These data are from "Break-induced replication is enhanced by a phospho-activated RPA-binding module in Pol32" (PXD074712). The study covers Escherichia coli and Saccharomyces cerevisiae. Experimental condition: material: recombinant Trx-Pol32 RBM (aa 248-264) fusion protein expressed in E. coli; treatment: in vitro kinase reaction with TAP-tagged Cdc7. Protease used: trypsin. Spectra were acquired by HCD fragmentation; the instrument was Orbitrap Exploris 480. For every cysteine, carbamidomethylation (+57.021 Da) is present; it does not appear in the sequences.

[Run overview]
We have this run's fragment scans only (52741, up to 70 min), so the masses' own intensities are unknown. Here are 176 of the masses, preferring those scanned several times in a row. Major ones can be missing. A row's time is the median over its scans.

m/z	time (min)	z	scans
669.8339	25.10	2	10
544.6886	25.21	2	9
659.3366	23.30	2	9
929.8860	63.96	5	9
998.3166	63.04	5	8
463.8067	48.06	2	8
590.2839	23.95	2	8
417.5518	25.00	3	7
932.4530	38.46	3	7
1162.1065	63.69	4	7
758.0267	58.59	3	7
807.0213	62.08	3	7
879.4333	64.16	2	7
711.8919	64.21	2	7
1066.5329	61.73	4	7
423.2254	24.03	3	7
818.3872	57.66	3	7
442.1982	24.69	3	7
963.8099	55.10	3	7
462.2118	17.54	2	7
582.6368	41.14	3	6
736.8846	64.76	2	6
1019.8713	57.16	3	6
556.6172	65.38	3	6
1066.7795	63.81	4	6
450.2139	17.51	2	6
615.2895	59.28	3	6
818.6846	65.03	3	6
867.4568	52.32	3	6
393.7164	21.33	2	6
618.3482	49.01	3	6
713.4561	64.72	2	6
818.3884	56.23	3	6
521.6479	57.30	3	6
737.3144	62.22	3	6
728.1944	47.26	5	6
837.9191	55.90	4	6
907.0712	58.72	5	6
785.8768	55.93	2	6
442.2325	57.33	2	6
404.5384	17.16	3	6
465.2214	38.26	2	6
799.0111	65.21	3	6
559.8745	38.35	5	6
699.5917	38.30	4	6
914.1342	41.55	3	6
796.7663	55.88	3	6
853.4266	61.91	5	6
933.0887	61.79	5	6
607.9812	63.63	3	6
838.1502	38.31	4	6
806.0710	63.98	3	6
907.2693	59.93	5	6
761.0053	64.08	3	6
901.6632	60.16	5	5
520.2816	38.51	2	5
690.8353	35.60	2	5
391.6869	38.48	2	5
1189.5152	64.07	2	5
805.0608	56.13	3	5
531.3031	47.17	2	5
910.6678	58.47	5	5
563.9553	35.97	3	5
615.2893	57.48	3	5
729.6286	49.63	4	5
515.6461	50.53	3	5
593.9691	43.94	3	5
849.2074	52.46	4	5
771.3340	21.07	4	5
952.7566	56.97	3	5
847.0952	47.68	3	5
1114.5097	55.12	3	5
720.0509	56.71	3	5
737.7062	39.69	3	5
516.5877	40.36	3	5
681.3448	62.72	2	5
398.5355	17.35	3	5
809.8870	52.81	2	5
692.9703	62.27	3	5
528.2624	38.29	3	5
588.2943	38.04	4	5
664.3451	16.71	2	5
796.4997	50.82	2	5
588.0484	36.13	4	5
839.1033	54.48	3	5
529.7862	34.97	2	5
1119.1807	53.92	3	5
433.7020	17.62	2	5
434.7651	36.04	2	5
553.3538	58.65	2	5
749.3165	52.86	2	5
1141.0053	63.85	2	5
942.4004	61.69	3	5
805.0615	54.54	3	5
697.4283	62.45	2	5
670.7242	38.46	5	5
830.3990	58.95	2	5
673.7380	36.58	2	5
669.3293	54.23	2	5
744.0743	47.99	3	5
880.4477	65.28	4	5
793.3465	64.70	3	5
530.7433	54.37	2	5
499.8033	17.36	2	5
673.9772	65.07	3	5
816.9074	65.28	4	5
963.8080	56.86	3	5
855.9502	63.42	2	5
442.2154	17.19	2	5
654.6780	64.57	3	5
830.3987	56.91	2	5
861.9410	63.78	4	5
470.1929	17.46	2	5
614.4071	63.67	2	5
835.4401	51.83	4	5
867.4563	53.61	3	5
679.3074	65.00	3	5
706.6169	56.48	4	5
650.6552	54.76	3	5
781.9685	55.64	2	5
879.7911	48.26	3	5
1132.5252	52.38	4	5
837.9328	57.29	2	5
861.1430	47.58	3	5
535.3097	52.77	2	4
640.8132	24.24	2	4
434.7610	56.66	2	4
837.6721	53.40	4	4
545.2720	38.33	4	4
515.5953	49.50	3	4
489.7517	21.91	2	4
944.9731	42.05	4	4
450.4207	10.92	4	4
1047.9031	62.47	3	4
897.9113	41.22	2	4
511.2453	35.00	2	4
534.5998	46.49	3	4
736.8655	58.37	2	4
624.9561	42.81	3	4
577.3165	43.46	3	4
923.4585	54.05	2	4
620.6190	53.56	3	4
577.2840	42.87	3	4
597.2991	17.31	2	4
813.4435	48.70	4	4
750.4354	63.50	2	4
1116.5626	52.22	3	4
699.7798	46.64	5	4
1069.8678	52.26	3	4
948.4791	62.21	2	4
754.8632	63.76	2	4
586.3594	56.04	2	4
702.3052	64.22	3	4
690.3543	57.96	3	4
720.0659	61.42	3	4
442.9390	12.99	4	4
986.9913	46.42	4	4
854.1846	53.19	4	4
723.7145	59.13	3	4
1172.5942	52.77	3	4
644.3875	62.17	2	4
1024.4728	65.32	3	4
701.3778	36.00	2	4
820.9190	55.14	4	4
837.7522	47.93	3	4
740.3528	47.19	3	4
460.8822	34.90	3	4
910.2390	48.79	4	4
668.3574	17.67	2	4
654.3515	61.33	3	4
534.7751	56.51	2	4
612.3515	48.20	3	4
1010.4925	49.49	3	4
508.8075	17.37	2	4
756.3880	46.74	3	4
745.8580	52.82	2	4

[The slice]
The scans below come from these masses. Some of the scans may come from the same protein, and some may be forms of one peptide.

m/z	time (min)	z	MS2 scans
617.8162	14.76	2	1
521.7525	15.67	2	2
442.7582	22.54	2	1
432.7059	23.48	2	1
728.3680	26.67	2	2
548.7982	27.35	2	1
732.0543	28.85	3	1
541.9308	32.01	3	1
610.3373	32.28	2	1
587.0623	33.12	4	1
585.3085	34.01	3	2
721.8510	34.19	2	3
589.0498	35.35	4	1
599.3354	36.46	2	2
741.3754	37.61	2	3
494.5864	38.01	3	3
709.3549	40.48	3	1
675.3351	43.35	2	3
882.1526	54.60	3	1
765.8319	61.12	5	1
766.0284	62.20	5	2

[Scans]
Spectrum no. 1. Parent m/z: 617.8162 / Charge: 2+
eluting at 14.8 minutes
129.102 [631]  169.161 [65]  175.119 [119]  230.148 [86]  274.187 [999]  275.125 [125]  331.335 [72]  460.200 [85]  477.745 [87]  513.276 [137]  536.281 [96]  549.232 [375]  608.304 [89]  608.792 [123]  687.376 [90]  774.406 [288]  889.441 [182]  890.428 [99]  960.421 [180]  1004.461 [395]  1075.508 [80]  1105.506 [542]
Matched peaks: 274.187 y2, 1105.506 y10, 1004.461 y9, 774.406 y7, 889.441 y8, 960.421 b9, 608.792 parent-NH3++, 175.119 y1, 687.376 y6, 608.304 parent-H2O++, 230.148 b2, 460.200 b4
Putative peptide: KTDDSAVQDVR isolated at M+1, probability 0.90

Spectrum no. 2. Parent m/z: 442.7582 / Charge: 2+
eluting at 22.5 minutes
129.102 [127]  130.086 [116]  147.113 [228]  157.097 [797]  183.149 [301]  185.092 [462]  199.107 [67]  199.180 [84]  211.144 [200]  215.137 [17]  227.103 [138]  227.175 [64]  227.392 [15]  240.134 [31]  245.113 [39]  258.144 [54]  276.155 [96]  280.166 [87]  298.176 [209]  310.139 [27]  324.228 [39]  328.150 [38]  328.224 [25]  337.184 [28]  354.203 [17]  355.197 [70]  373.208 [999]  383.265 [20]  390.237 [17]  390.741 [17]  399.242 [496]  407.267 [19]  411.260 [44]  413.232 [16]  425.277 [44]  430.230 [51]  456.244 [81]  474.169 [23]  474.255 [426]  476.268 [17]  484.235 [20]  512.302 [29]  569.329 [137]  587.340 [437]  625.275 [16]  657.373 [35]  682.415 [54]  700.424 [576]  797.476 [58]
Matched peaks: 373.208 y3, 157.097 a2, 700.424 y6, 399.242 y7++, 185.092 b2, 587.340 y5, 474.255 y4, 183.149 int(PL-CO), 147.113 y1, 298.176 b3, 211.144 int(PL), 227.103 int(PE), 569.329 y5-H2O, 129.102 y1-H2O, 130.086 y1-NH3, 276.155 y2, 280.166 b3-H2O, 199.180 int(LL-CO), 456.244 y4-H2O, 355.197 y3-H2O, 199.107 int(TP), 227.175 int(LL), 797.476 y7, 682.415 y6-H2O, 258.144 y2-H2O, 411.260 b4, 425.277 int(PLLT), 324.228 int(PLL), 328.150 int(TPE), 512.302 b5, 310.139 int(TPE-H2O), 328.224 int(LLT), 383.265 a4, 215.137 int(LT), 390.237 y7-H2O++
Putative peptide: SPLLTPEK, probability 0.99

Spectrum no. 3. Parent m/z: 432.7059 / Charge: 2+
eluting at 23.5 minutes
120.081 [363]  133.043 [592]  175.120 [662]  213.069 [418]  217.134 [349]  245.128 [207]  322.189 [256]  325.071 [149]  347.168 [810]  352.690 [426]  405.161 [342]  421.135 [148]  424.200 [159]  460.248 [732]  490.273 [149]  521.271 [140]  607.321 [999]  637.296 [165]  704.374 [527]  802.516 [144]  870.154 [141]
Matched peaks: 607.321 y5, 347.168 y3, 460.248 y4, 175.120 y1, 133.043 a1, 704.374 y6, 352.690 y6++, 120.081 imm(F), 217.134 int(PF-CO), 405.161 b3, 245.128 int(PF)
Putative peptide: CPFIGDR, probability 0.99

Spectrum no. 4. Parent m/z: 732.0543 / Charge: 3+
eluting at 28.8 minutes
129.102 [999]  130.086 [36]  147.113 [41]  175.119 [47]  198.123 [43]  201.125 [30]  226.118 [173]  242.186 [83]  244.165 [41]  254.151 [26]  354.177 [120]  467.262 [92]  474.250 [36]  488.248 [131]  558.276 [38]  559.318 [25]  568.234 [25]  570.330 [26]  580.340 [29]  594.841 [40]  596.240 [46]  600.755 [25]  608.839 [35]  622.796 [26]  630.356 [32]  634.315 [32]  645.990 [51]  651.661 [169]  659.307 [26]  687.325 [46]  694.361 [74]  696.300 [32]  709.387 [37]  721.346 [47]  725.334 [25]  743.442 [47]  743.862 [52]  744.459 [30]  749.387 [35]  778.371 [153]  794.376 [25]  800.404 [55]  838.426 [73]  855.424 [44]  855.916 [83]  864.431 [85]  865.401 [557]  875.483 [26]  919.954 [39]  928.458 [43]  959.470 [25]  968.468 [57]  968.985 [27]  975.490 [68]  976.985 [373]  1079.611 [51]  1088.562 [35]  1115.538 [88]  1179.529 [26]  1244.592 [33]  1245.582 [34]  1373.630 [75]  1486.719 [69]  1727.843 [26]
Matched peaks: 865.401 y9, 976.985 y18++, 226.118 int(PQ), 651.661 y18+++, 778.371 y8, 354.177 int(PQQ), 467.262 int(PQQI), 1115.538 y11, 864.431 y16++, 855.916 y16-NH3++, 242.186 b2, 1373.630 y13, 694.361 y19+++, 1486.719 y14, 968.468 y18-NH3++, 800.404 y15++, 743.862 y14++, 1079.611 b9, 175.119 y1, 721.346 y7, 687.325 y13++, 855.424 y16-H2O++, 198.123 int(PQ-CO), 928.458 y17++, 919.954 y17-NH3++, 558.276 y11++, 709.387 int(PQQIIE), 608.839 b10++, 1244.592 y12, 634.315 y6, 201.125 int(IS), 1727.843 y16, 622.796 y12++
Putative peptide: IKPQQIIEEHISGSAATSER, probability 0.99

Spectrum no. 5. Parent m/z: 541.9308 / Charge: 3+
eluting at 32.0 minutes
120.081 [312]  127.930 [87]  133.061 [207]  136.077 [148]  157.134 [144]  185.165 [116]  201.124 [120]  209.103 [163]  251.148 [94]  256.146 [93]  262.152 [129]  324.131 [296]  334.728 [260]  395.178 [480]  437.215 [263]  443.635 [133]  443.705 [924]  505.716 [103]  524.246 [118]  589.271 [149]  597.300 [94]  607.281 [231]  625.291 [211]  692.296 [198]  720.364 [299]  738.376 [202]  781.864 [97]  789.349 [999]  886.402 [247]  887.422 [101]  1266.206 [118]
Matched peaks: 789.349 y6, 443.705 y7++, 395.178 y6++, 720.364 b7-H2O, 324.131 b3, 437.215 b4, 886.402 y7, 607.281 b6-H2O, 625.291 b6, 738.376 b7, 692.296 y5, 209.103 b2, 262.152 y2, 201.124 int(IS), 524.246 b5, 597.300 a6
Putative peptide: AHDISTLPPWDESR, probability 0.99

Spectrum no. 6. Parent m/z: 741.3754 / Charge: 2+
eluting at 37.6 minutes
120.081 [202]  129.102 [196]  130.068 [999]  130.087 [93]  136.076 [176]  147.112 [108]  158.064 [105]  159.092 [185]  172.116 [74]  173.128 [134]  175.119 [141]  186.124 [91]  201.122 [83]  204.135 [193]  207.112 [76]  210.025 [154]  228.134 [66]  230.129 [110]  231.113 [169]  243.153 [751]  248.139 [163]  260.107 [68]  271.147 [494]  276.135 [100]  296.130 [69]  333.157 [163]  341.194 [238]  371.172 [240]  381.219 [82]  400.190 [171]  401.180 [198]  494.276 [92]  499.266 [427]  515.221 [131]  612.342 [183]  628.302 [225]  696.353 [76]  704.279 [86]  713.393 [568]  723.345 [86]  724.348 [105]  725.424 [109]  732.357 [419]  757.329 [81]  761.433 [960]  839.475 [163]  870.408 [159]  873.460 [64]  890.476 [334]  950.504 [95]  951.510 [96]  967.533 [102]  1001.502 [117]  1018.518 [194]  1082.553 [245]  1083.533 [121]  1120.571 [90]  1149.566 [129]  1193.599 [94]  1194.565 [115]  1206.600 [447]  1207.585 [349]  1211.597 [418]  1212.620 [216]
Matched peaks: 130.068 a1, 243.153 a2, 271.147 b2, 499.266 y5, 732.357 parent-H2O++, 1211.597 y11, 1082.553 y10, 341.194 y3, 129.102 y1-H2O, 204.135 y2, 612.342 y6, 400.190 b3, 839.475 y8, 870.408 b7, 173.128 int(IS-CO), 515.221 b4, 1194.565 y11-NH3, 725.424 y7, 147.112 y1, 158.064 b1, 967.533 y9, 951.510 y9-NH3 isotope, 950.504 y9-NH3, 1193.599 y11-H2O, 130.087 y1-NH3, 186.124 y2-H2O, 201.122 int(IS), 757.329 b6, 228.134 int(NL)
Putative peptide: [+26.0157]-MLEDQNLISAHGK, probability 0.80

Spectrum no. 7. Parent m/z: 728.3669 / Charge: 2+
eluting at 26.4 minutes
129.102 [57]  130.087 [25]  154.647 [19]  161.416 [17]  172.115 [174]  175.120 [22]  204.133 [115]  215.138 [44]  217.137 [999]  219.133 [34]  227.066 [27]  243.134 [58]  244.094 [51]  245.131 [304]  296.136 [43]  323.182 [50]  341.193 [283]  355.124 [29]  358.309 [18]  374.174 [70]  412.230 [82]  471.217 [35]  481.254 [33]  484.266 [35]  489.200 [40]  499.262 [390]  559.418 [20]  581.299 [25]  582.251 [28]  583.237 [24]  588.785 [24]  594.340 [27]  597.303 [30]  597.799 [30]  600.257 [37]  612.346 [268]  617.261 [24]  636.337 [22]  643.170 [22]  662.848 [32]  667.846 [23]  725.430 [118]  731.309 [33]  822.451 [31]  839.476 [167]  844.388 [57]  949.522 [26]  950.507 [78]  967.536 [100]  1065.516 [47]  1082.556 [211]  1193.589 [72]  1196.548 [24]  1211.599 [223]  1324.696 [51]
Matched peaks: 217.137 a2, 499.262 y5, 245.131 b2, 341.193 y3, 612.346 y6, 1211.599 y11, 1082.556 y10, 839.476 y8, 725.430 y7, 204.133 y2, 967.536 y9, 412.230 y4, 950.507 y9-NH3, 1193.589 y11-H2O, 374.174 b3, 243.134 int(LE), 129.102 y1-H2O, 844.388 b7, 244.094 int(DQ), 1324.696 y12, 323.182 y3-H2O, 215.138 int(LE-CO), 296.136 int(SAH), 489.200 b4, 471.217 int(DQNL), 484.266 y9++, 481.254 y5-H2O, 731.309 b6, 662.848 y12++, 822.451 y8-NH3, 597.799 y11-NH3++, 597.303 y11-H2O++, 594.340 y6-H2O, 949.522 y9-H2O, 130.087 y1-NH3, 617.261 b5
Putative peptide: MLEDQNLISAHGK, probability 0.99

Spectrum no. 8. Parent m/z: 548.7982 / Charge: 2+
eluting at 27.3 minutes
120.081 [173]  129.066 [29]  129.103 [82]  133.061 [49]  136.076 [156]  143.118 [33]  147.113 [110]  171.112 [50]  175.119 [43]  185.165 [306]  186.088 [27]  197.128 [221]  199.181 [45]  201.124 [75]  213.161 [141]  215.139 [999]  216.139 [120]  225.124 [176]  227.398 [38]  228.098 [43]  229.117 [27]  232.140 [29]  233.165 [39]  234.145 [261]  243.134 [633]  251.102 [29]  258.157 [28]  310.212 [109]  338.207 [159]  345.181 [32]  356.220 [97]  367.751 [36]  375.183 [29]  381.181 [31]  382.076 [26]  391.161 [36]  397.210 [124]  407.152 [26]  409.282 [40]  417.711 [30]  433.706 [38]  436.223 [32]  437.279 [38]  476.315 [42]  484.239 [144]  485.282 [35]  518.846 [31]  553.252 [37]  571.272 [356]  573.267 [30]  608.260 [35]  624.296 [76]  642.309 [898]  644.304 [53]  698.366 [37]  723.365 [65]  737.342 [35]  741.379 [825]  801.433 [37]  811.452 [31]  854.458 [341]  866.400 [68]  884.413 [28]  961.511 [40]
Matched peaks: 215.139 a2, 642.309 y6, 741.379 y7, 243.134 b2, 571.272 y5, 854.458 y8, 185.165 int(IV-CO), 234.145 y2, 225.124 b2-H2O, 338.207 b3-H2O, 136.076 imm(Y), 484.239 y4, 213.161 int(IV), 397.210 y3, 147.113 y1, 356.220 b3, 129.103 y1-H2O, 624.296 y6-H2O, 723.365 y7-H2O, 171.112 int(VA), 437.279 b4-H2O, 143.118 int(VA-CO), 251.102 int(SY)
Putative peptide: ELIVASSYSK, probability 0.99

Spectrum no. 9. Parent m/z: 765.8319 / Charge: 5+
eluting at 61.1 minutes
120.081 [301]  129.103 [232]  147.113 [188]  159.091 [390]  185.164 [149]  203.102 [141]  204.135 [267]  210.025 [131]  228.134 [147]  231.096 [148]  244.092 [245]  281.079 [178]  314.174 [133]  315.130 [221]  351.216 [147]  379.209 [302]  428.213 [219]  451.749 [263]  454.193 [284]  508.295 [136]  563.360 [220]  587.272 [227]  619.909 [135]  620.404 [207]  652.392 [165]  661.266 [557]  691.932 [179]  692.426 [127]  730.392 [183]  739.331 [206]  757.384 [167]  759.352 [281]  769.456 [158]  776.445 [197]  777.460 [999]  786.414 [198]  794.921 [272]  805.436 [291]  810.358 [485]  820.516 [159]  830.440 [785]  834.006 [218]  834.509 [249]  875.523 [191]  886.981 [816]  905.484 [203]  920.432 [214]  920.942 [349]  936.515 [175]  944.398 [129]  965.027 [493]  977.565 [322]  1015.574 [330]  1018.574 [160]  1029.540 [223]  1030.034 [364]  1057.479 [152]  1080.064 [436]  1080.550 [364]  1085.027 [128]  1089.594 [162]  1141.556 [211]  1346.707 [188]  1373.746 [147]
Matched peaks: 777.460 b16++, 886.981 y15++, 830.440 y14++, 965.027 y17++, 1080.064 y19++, 1030.034 y18++ isotope, 977.565 b20++, 379.209 b4, 794.921 y13++, 834.509 b17++ isotope, 129.103 y1-H2O, 1029.540 y18++, 563.360 b11++, 834.006 b17++, 905.484 y7, 786.414 y13-NH3++, 776.445 y6, 875.523 b18-H2O++, 1346.707 y11, 147.113 y1, 730.392 y12++, 691.932 b14++, 936.515 y16++, 1089.594 y9, 1018.574 y8, 231.096 int(TE), 351.216 a4, 203.102 int(TE-CO), 619.909 b12++, 314.174 int(LAE)
Putative peptide: GLAHPLKPVVLLGSNGLTEGVLAEIEQALEHHELIK, probability 0.99

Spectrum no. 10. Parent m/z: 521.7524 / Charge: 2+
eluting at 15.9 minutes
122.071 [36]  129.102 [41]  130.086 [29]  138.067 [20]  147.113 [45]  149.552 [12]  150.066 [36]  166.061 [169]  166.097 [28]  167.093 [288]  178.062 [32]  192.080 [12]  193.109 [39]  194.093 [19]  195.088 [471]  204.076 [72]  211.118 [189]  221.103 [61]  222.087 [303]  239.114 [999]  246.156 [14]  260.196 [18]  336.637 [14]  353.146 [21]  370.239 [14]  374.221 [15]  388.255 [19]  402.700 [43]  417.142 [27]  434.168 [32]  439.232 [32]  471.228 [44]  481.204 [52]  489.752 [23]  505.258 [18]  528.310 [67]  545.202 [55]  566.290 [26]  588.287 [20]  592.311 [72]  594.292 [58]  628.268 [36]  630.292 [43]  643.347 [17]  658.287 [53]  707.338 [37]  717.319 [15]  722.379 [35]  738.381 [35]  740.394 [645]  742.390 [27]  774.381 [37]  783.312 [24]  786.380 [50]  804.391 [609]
Matched peaks: 239.114 b2, 740.394 y7-CH4SO, 804.391 y7, 211.118 a2, 592.311 y5, 528.310 y5-CH4SO, 221.103 b2-H2O, 545.202 int(PDGM[+15.9949]Q), 658.287 int(PDGM[+15.9949]QI), 786.380 y7-H2O, 147.113 y1, 471.228 y8++, 402.700 y7++, 129.102 y1-H2O, 707.338 y6, 439.232 y8-CH4SO++, 130.086 y1-NH3, 417.142 int(PDGM[+15.9949]), 783.312 b7, 489.752 parent-CH4SO++, 388.255 y3, 260.196 y2
Putative peptide: THPDGM[+15.9949]QIK, probability 0.99

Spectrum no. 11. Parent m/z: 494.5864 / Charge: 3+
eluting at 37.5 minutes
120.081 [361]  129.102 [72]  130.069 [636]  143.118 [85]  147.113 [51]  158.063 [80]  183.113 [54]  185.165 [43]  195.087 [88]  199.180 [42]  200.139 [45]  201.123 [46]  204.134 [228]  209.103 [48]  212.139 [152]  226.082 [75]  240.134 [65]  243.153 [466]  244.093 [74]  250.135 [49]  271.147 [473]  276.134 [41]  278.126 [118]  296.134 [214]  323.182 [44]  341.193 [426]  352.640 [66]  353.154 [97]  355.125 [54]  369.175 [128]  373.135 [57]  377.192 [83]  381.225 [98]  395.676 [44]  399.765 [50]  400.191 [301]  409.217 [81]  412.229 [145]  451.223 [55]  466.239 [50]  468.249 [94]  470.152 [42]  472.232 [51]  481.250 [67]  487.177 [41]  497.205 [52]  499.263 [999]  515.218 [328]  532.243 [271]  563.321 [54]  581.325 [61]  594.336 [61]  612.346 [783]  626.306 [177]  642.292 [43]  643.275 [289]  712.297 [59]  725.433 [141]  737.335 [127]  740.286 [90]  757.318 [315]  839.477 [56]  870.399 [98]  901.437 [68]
Compared with scan 7, this peptide measures about 26.02 Da heavier. Recurring here: scan 7's y2, y3, y4, y5, y6, y7 and y8. Moved by the same mass: that scan's b2 to 271.147, b3 to 400.191, b4 to 515.218, b5 to 643.275, b6 to 757.318.
Matched peaks: 499.263 y5, 612.346 y6, 130.069 a1, 271.147 b2, 243.153 a2, 341.193 y3, 515.218 b4, 757.318 b6, 400.191 b3, 643.275 b5, 204.134 y2, 296.134 int(SAH), 412.229 y4, 725.433 y7, 278.126 int(SAH-H2O), 870.399 b7, 353.154 int(SAHG), 740.286 b6-NH3, 195.087 int(HG), 409.217 int(ISAH), 158.063 b1, 244.093 int(DQ), 129.102 y1-H2O, 481.250 y5-H2O, 594.336 y6-H2O, 373.135 int(EDQ), 839.477 y8, 183.113 int(IS-H2O), 355.125 int(EDQ-H2O), 497.205 b4-H2O, 147.113 y1, 250.135 y5++, 209.103 int(AH), 201.123 int(IS), 323.182 y3-H2O, 487.177 int(EDQN)
Putative peptide: [+26.0157]-MLEDQNLISAHGK, probability 0.85

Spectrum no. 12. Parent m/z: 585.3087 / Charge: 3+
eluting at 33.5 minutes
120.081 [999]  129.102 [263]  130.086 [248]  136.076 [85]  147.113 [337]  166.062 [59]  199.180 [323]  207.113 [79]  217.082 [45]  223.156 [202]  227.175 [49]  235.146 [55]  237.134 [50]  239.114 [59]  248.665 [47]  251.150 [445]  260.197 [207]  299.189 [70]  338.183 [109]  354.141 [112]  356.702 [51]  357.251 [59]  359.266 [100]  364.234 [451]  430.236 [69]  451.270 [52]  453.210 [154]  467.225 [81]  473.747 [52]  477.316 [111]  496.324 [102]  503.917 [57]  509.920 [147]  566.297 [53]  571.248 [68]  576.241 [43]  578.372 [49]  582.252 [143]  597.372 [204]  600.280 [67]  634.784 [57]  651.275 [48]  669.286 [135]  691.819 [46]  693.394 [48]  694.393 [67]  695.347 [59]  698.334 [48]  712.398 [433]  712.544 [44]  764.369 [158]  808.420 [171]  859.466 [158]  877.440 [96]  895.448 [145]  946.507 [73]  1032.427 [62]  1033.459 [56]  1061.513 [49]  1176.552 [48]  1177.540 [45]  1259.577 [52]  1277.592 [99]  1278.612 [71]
Matched peaks: 120.081 imm(F), 364.234 b3, 251.150 int(IH), 712.398 y6, 147.113 y1, 199.180 a2, 129.102 y1-H2O, 130.086 y1-NH3, 260.197 y2, 597.372 y5, 223.156 int(IH-CO), 808.420 b7, 764.369 y13++, 859.466 y7, 453.210 int(DTHV), 509.920 y13+++, 895.448 b8, 354.141 int(DTH), 477.316 b4, 338.183 int(THV), 496.324 y4, 359.266 y3, 1277.592 y11, 877.440 b8-H2O, 467.225 int(HLTD), 946.507 y8, 299.189 y5++, 430.236 y7++, 694.393 y6-H2O, 239.114 int(TH), 1259.577 y11-H2O, 473.747 y8++, 356.702 y6++, 237.134 int(HV), 578.372 b5, 227.175 b2, 1061.513 y9, 1176.552 y10, 698.334 b12++, 693.394 b6, 248.665 y4++, 217.082 int(TD)
Putative peptide: IIHLTDDSFDTHVLK, probability 0.75

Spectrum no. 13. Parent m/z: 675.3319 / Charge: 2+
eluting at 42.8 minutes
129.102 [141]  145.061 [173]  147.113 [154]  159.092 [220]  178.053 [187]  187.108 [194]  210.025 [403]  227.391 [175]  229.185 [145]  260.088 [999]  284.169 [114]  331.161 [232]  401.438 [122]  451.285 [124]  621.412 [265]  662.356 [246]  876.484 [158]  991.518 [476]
Matched peaks: none
Putative peptide: unknown

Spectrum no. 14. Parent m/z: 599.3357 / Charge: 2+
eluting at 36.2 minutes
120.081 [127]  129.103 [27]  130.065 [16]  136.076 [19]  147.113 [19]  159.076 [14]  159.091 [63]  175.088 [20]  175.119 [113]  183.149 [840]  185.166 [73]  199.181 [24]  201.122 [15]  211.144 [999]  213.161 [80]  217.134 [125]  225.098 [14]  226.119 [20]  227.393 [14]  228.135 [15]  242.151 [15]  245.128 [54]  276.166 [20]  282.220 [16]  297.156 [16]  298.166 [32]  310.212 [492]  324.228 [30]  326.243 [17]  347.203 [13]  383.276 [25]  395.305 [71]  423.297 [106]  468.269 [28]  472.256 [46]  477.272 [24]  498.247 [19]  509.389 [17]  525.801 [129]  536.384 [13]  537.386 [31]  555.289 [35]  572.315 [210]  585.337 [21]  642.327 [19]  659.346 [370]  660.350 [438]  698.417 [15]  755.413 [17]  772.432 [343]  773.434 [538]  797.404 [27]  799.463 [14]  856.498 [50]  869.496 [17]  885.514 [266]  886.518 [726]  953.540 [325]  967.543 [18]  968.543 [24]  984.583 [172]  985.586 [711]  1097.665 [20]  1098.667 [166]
Matched peaks: 953.540 y9, 525.801 y10++, 120.081 imm(F), 217.134 a2, 175.119 y1, 245.128 b2, 856.498 y8, 472.256 y4, 468.269 y9-H2O++, 477.272 y9++, 585.337 y5, 698.417 y6, 799.463 y7
Putative peptide: FPPGTILPAER, probability 0.90

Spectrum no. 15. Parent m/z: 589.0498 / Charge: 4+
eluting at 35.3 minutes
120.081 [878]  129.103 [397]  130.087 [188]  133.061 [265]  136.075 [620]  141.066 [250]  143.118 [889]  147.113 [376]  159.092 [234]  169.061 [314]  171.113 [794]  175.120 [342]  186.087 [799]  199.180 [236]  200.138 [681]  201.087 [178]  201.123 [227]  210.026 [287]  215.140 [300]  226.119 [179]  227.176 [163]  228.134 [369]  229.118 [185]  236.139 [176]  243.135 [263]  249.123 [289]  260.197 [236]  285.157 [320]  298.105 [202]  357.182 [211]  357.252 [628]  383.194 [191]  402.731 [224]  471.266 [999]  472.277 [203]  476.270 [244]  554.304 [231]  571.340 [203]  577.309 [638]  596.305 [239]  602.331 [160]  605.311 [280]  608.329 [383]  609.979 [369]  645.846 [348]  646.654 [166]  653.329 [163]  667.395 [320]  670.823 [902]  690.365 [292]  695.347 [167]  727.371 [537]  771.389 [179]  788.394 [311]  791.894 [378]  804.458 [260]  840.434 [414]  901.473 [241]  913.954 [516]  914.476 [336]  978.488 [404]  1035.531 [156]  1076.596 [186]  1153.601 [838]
Matched peaks: 471.266 y4, 143.118 a2, 120.081 imm(F), 1153.601 y10, 186.087 int(AN), 171.113 b2, 200.138 int(NL-CO), 577.309 y10++, 136.075 imm(Y), 913.954 y15++, 840.434 y14++, 978.488 y16++, 608.329 y5, 791.894 b14++, 228.134 int(NL), 645.846 y11++, 175.120 y1, 285.157 b3, 788.394 b7, 215.140 int(LE-CO), 243.135 int(LE), 357.182 y3-NH3, 226.119 int(PQ), 771.389 y6, 236.139 y4++
Putative peptide: VANLEFNQFHPTALYHPQAR, probability 0.99

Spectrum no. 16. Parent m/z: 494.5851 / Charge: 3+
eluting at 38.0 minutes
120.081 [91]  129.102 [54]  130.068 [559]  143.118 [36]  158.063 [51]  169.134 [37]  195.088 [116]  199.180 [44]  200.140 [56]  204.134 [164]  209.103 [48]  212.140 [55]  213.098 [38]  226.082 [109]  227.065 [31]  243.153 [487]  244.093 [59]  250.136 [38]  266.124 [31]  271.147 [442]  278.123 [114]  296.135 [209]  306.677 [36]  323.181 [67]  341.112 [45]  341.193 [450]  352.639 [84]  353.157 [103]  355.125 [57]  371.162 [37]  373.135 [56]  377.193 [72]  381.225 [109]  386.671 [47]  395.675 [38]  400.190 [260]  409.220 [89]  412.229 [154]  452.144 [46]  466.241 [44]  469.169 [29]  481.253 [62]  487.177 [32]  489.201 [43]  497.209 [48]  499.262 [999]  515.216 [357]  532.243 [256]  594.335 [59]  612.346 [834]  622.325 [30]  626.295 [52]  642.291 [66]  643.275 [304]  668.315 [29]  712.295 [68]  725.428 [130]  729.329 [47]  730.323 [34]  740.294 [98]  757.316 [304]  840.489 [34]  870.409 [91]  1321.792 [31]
The same precursor as scan 11. Recurring here: that scan's b7, y2, y3, y4, y5, y5++, y6 and y7.
Matched peaks: 499.262 y5, 612.346 y6, 130.068 a1, 243.153 a2, 341.193 y3, 271.147 b2, 515.216 b4, 757.316 b6, 643.275 b5, 400.190 b3, 296.135 int(SAH), 204.134 y2, 412.229 y4, 725.428 y7, 195.088 int(HG), 278.123 int(SAH-H2O), 353.157 int(SAHG), 740.294 b6-NH3, 870.409 b7, 409.220 int(ISAH), 323.181 y3-H2O, 481.253 y5-H2O, 594.335 y6-H2O, 244.093 int(DQ), 355.125 int(EDQ-H2O), 373.135 int(EDQ), 129.102 y1-H2O, 158.063 b1, 209.103 int(AH), 497.209 b4-H2O, 250.136 y5++, 306.677 y6++, 487.177 int(EDQN), 266.124 int(AHG), 668.315 b12++
Putative peptide: [+26.0157]-MLEDQNLISAHGK, probability 0.90

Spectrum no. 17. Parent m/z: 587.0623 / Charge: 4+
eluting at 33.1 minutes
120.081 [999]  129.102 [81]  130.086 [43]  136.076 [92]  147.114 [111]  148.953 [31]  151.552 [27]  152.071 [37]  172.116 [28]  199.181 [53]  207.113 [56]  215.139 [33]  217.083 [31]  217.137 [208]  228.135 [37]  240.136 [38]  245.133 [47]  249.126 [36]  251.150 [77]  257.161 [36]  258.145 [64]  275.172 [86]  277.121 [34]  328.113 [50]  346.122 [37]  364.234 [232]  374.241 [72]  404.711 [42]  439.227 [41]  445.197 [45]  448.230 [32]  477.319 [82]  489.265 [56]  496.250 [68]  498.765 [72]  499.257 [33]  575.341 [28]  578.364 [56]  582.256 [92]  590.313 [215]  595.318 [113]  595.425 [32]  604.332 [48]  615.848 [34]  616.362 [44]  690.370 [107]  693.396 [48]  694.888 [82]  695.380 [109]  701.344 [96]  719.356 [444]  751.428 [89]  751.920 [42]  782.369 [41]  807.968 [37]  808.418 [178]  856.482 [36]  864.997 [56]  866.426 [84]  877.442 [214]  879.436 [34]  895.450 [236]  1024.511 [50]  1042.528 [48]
Matched peaks: 719.356 b13++, 217.137 a2, 595.318 y5, 136.076 imm(Y), 751.428 y14++, 694.888 y13++, 496.250 y4, 864.997 y16++, 1042.528 y19-NH3++, 245.133 b2, 807.968 y15++, 856.482 y16-NH3++, 615.848 y11++
Putative peptide: MLEDQNLISAHGKTIVVYGTR, probability 0.90

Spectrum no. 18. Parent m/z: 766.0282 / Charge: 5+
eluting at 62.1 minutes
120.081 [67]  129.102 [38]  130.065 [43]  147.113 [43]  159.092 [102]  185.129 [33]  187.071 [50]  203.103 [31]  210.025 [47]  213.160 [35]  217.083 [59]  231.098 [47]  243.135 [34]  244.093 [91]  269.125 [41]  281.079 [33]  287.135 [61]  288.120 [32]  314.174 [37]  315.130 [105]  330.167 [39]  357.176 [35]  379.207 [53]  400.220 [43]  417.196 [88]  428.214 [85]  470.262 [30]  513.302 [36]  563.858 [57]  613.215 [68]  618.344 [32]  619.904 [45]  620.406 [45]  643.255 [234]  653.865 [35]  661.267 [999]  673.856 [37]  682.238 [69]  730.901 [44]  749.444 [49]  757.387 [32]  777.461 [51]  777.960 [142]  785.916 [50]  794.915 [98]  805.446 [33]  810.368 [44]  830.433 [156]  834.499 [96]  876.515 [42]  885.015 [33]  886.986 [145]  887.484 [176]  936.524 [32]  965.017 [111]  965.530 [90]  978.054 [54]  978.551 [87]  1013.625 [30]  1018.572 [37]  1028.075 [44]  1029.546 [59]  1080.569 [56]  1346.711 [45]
Matched peaks: 887.484 y7-H2O, 830.433 y14++, 886.986 y15++, 777.960 b16++, 965.017 y17++, 794.915 y13++, 834.499 b17++, 978.551 b20++ isotope, 1029.546 y18++, 978.054 b20++, 379.207 b4, 785.916 y13-H2O++, 749.444 b15++, 620.406 b12++ isotope, 1346.711 y11, 619.904 b12++, 147.113 y1, 876.515 b18-NH3++, 129.102 y1-H2O, 1018.572 y8, 314.174 int(LAE), 673.856 y11++, 885.015 b18++, 936.524 y16++, 288.120 int(TEG)
Putative peptide: GLAHPLKPVVLLGSN[+0.9840]GLTEGVLAEIEQALEHHELIK, probability 0.50

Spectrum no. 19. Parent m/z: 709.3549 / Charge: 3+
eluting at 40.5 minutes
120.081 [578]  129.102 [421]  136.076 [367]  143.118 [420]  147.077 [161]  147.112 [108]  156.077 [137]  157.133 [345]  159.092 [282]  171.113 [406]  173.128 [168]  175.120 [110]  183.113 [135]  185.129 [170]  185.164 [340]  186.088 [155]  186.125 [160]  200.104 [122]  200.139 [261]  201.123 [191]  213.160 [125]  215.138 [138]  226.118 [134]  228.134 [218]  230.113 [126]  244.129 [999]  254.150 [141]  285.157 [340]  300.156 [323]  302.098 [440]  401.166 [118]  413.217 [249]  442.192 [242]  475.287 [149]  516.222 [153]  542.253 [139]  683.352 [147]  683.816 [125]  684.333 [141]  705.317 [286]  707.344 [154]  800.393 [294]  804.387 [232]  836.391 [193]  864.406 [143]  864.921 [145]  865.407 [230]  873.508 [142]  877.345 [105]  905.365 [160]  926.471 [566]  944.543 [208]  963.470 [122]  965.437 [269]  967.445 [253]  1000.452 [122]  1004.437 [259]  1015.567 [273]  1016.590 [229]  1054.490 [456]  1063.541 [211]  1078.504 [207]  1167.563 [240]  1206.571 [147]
Compared with scan 15, this peptide measures about 227.13 Da lighter. Recurring here: that scan's b2 and b3. Moved by the same mass, divided by the ion's charge: scan 15's y10 to 926.471 (y8 here), y15++ to 800.393 (y13++ here), y16++ to 864.921 (y14++ here).
Matched peaks: 244.129 y2, 120.081 imm(F), 926.471 y8, 143.118 a2, 171.113 b2, 136.076 imm(Y), 285.157 b3, 800.393 y13++, 1063.541 b9, 147.077 y1, 683.352 int(PTALYH), 864.921 y14++, 226.118 y2-H2O
Putative peptide: VANLEFNQFHPTALYHPQ, probability 0.85

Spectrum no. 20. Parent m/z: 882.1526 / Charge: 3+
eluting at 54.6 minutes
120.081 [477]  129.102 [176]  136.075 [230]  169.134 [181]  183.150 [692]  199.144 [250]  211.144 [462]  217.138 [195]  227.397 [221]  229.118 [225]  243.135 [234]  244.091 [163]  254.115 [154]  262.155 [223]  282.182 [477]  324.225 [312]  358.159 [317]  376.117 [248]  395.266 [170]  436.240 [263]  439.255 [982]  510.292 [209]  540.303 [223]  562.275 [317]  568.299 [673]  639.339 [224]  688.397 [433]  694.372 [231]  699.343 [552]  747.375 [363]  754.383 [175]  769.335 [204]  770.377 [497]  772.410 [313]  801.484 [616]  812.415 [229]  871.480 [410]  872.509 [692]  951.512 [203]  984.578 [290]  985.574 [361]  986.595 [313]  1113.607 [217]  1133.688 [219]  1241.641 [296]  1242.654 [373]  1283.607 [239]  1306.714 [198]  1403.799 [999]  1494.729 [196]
Matched peaks: 1403.799 y13, 872.509 y8, 801.484 y7, 120.081 imm(F), 282.182 int(API), 688.397 y6, 871.480 b9, 1242.654 b12 isotope, 985.574 b10 isotope, 562.275 b6, 772.410 b8, 1241.641 b12, 984.578 b10, 436.240 b9++, 1113.607 b11, 1306.714 y12
Putative peptide: APHQGAPIVIEQPSSFLAISDLVVR, probability 0.90

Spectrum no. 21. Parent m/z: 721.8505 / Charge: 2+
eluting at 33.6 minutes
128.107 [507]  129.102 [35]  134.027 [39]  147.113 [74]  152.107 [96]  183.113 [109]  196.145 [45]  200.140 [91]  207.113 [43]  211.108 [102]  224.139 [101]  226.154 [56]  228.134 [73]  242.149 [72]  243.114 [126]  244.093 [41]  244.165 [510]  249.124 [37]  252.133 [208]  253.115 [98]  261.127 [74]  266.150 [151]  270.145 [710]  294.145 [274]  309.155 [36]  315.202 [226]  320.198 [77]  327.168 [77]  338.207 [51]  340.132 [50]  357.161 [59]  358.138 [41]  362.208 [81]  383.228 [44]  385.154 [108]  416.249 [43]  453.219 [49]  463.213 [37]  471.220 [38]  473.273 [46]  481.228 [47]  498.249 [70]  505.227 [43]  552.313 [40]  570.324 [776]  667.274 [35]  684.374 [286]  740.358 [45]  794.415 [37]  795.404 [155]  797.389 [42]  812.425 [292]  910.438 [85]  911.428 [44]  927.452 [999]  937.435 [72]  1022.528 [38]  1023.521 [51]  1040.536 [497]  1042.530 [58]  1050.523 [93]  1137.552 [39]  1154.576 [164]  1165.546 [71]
Matched peaks: none
Putative peptide: not identified

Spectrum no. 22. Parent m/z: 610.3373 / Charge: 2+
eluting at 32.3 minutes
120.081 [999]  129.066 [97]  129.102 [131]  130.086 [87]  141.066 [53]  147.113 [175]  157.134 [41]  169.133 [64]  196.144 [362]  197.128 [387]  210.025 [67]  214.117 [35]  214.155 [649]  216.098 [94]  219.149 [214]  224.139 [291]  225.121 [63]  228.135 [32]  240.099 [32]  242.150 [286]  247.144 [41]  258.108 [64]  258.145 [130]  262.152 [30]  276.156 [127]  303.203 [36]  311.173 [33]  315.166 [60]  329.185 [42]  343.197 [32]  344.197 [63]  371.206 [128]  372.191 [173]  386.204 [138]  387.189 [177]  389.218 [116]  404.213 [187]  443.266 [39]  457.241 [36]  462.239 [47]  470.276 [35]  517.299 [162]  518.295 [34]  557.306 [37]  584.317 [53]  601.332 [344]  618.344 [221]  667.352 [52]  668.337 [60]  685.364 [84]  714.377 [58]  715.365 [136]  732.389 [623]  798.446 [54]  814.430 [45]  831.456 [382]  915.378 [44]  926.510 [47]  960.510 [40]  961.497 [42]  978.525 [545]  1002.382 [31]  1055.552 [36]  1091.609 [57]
Matched peaks: 120.081 imm(F), 214.155 a2, 732.389 y6, 978.525 y8, 831.456 y7, 601.332 parent-H2O++, 224.139 b2-H2O, 242.150 b2, 618.344 y5, 219.149 int(FV-CO), 404.213 y3, 387.189 y3-NH3, 147.113 y1, 372.191 b3-NH3, 517.299 y4, 386.204 y3-H2O, 715.365 y6-NH3, 129.102 y1-H2O, 258.145 y2-H2O, 371.206 b3-H2O, 276.156 y2, 389.218 b3, 216.098 int(NT), 130.086 y1-NH3, 685.364 b6-H2O, 258.108 int(QE), 225.121 b2-NH3, 315.166 int(VNT), 714.377 y6-H2O, 1091.609 y9, 798.446 b7-H2O, 584.317 b5-H2O, 926.510 b8-H2O, 814.430 y7-NH3, 961.497 y8-NH3, 247.144 int(FV), 960.510 y8-H2O, 457.241 int(NTLQ), 1055.552 b9-H2O, 214.117 int(VN), 470.276 b4-H2O, 343.197 int(TLQ), 240.099 int(QE-H2O)
Putative peptide: QLFVNTLQEK, probability 0.99

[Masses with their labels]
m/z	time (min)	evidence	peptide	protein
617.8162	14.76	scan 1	KTDDSAVQDVR isolated at M+1	DBF4
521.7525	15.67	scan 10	THPDGM[+15.9949]QIK	crp
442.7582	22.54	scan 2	SPLLTPEK	acnB
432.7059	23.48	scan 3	CPFIGDR	DBF4
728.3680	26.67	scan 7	MLEDQNLISAHGK	crp
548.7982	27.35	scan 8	ELIVASSYSK	aspC
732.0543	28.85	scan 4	IKPQQIIEEHISGSAATSER	pinQ (or a close relative)
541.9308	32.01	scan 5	AHDISTLPPWDESR	nadB
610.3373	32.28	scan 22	QLFVNTLQEK	aspC
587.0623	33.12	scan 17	MLEDQNLISAHGKTIVVYGTR	crp
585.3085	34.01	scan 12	IIHLTDDSFDTHVLK (uncertain)	-
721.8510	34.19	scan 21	not assigned	-
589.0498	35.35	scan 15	VANLEFNQFHPTALYHPQAR	nadB
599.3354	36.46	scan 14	FPPGTILPAER	fadR
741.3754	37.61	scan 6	[+26.0157]-MLEDQNLISAHGK (uncertain)	crp, if the peptide is right
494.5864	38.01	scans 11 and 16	[+26.0157]-MLEDQNLISAHGK	crp
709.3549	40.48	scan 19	VANLEFNQFHPTALYHPQ	nadB
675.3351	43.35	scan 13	not assigned	-
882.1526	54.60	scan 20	APHQGAPIVIEQPSSFLAISDLVVR	bcsG
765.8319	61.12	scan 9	GLAHPLKPVVLLGSNGLTEGVLAEIEQALEHHELIK	yhbY
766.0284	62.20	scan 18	GLAHPLKPVVLLGSN[+0.9840]GLTEGVLAEIEQALEHHELIK (only a guess)	yhbY, if the peptide is right

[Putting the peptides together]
- Scans 1 and 3: 2 peptides of DDK kinase regulatory subunit DBF4 (DBF4, P32325, Saccharomyces cerevisiae). These scans cover residues 307-313 and 396-406 of its 704 residues.
- Scans 5, 15 and 19: 3 peptides of L-aspartate oxidase (nadB, Q8XA23). These scans cover residues 235-254 and 413-426 of its 540 residues.
- Scans 7, 10, 11, 16 and 17: 3 peptides of cAMP-activated global transcriptional regulator CRP (crp, P0ACK0). These scans cover residues 159-167 and 190-210 of its 210 residues. Scan 6 may belong here too.
- Scans 8 and 22: 2 peptides of Aspartate aminotransferase (aspC, P00509). These scans cover residues 237-246 and 323-332 of its 396 residues.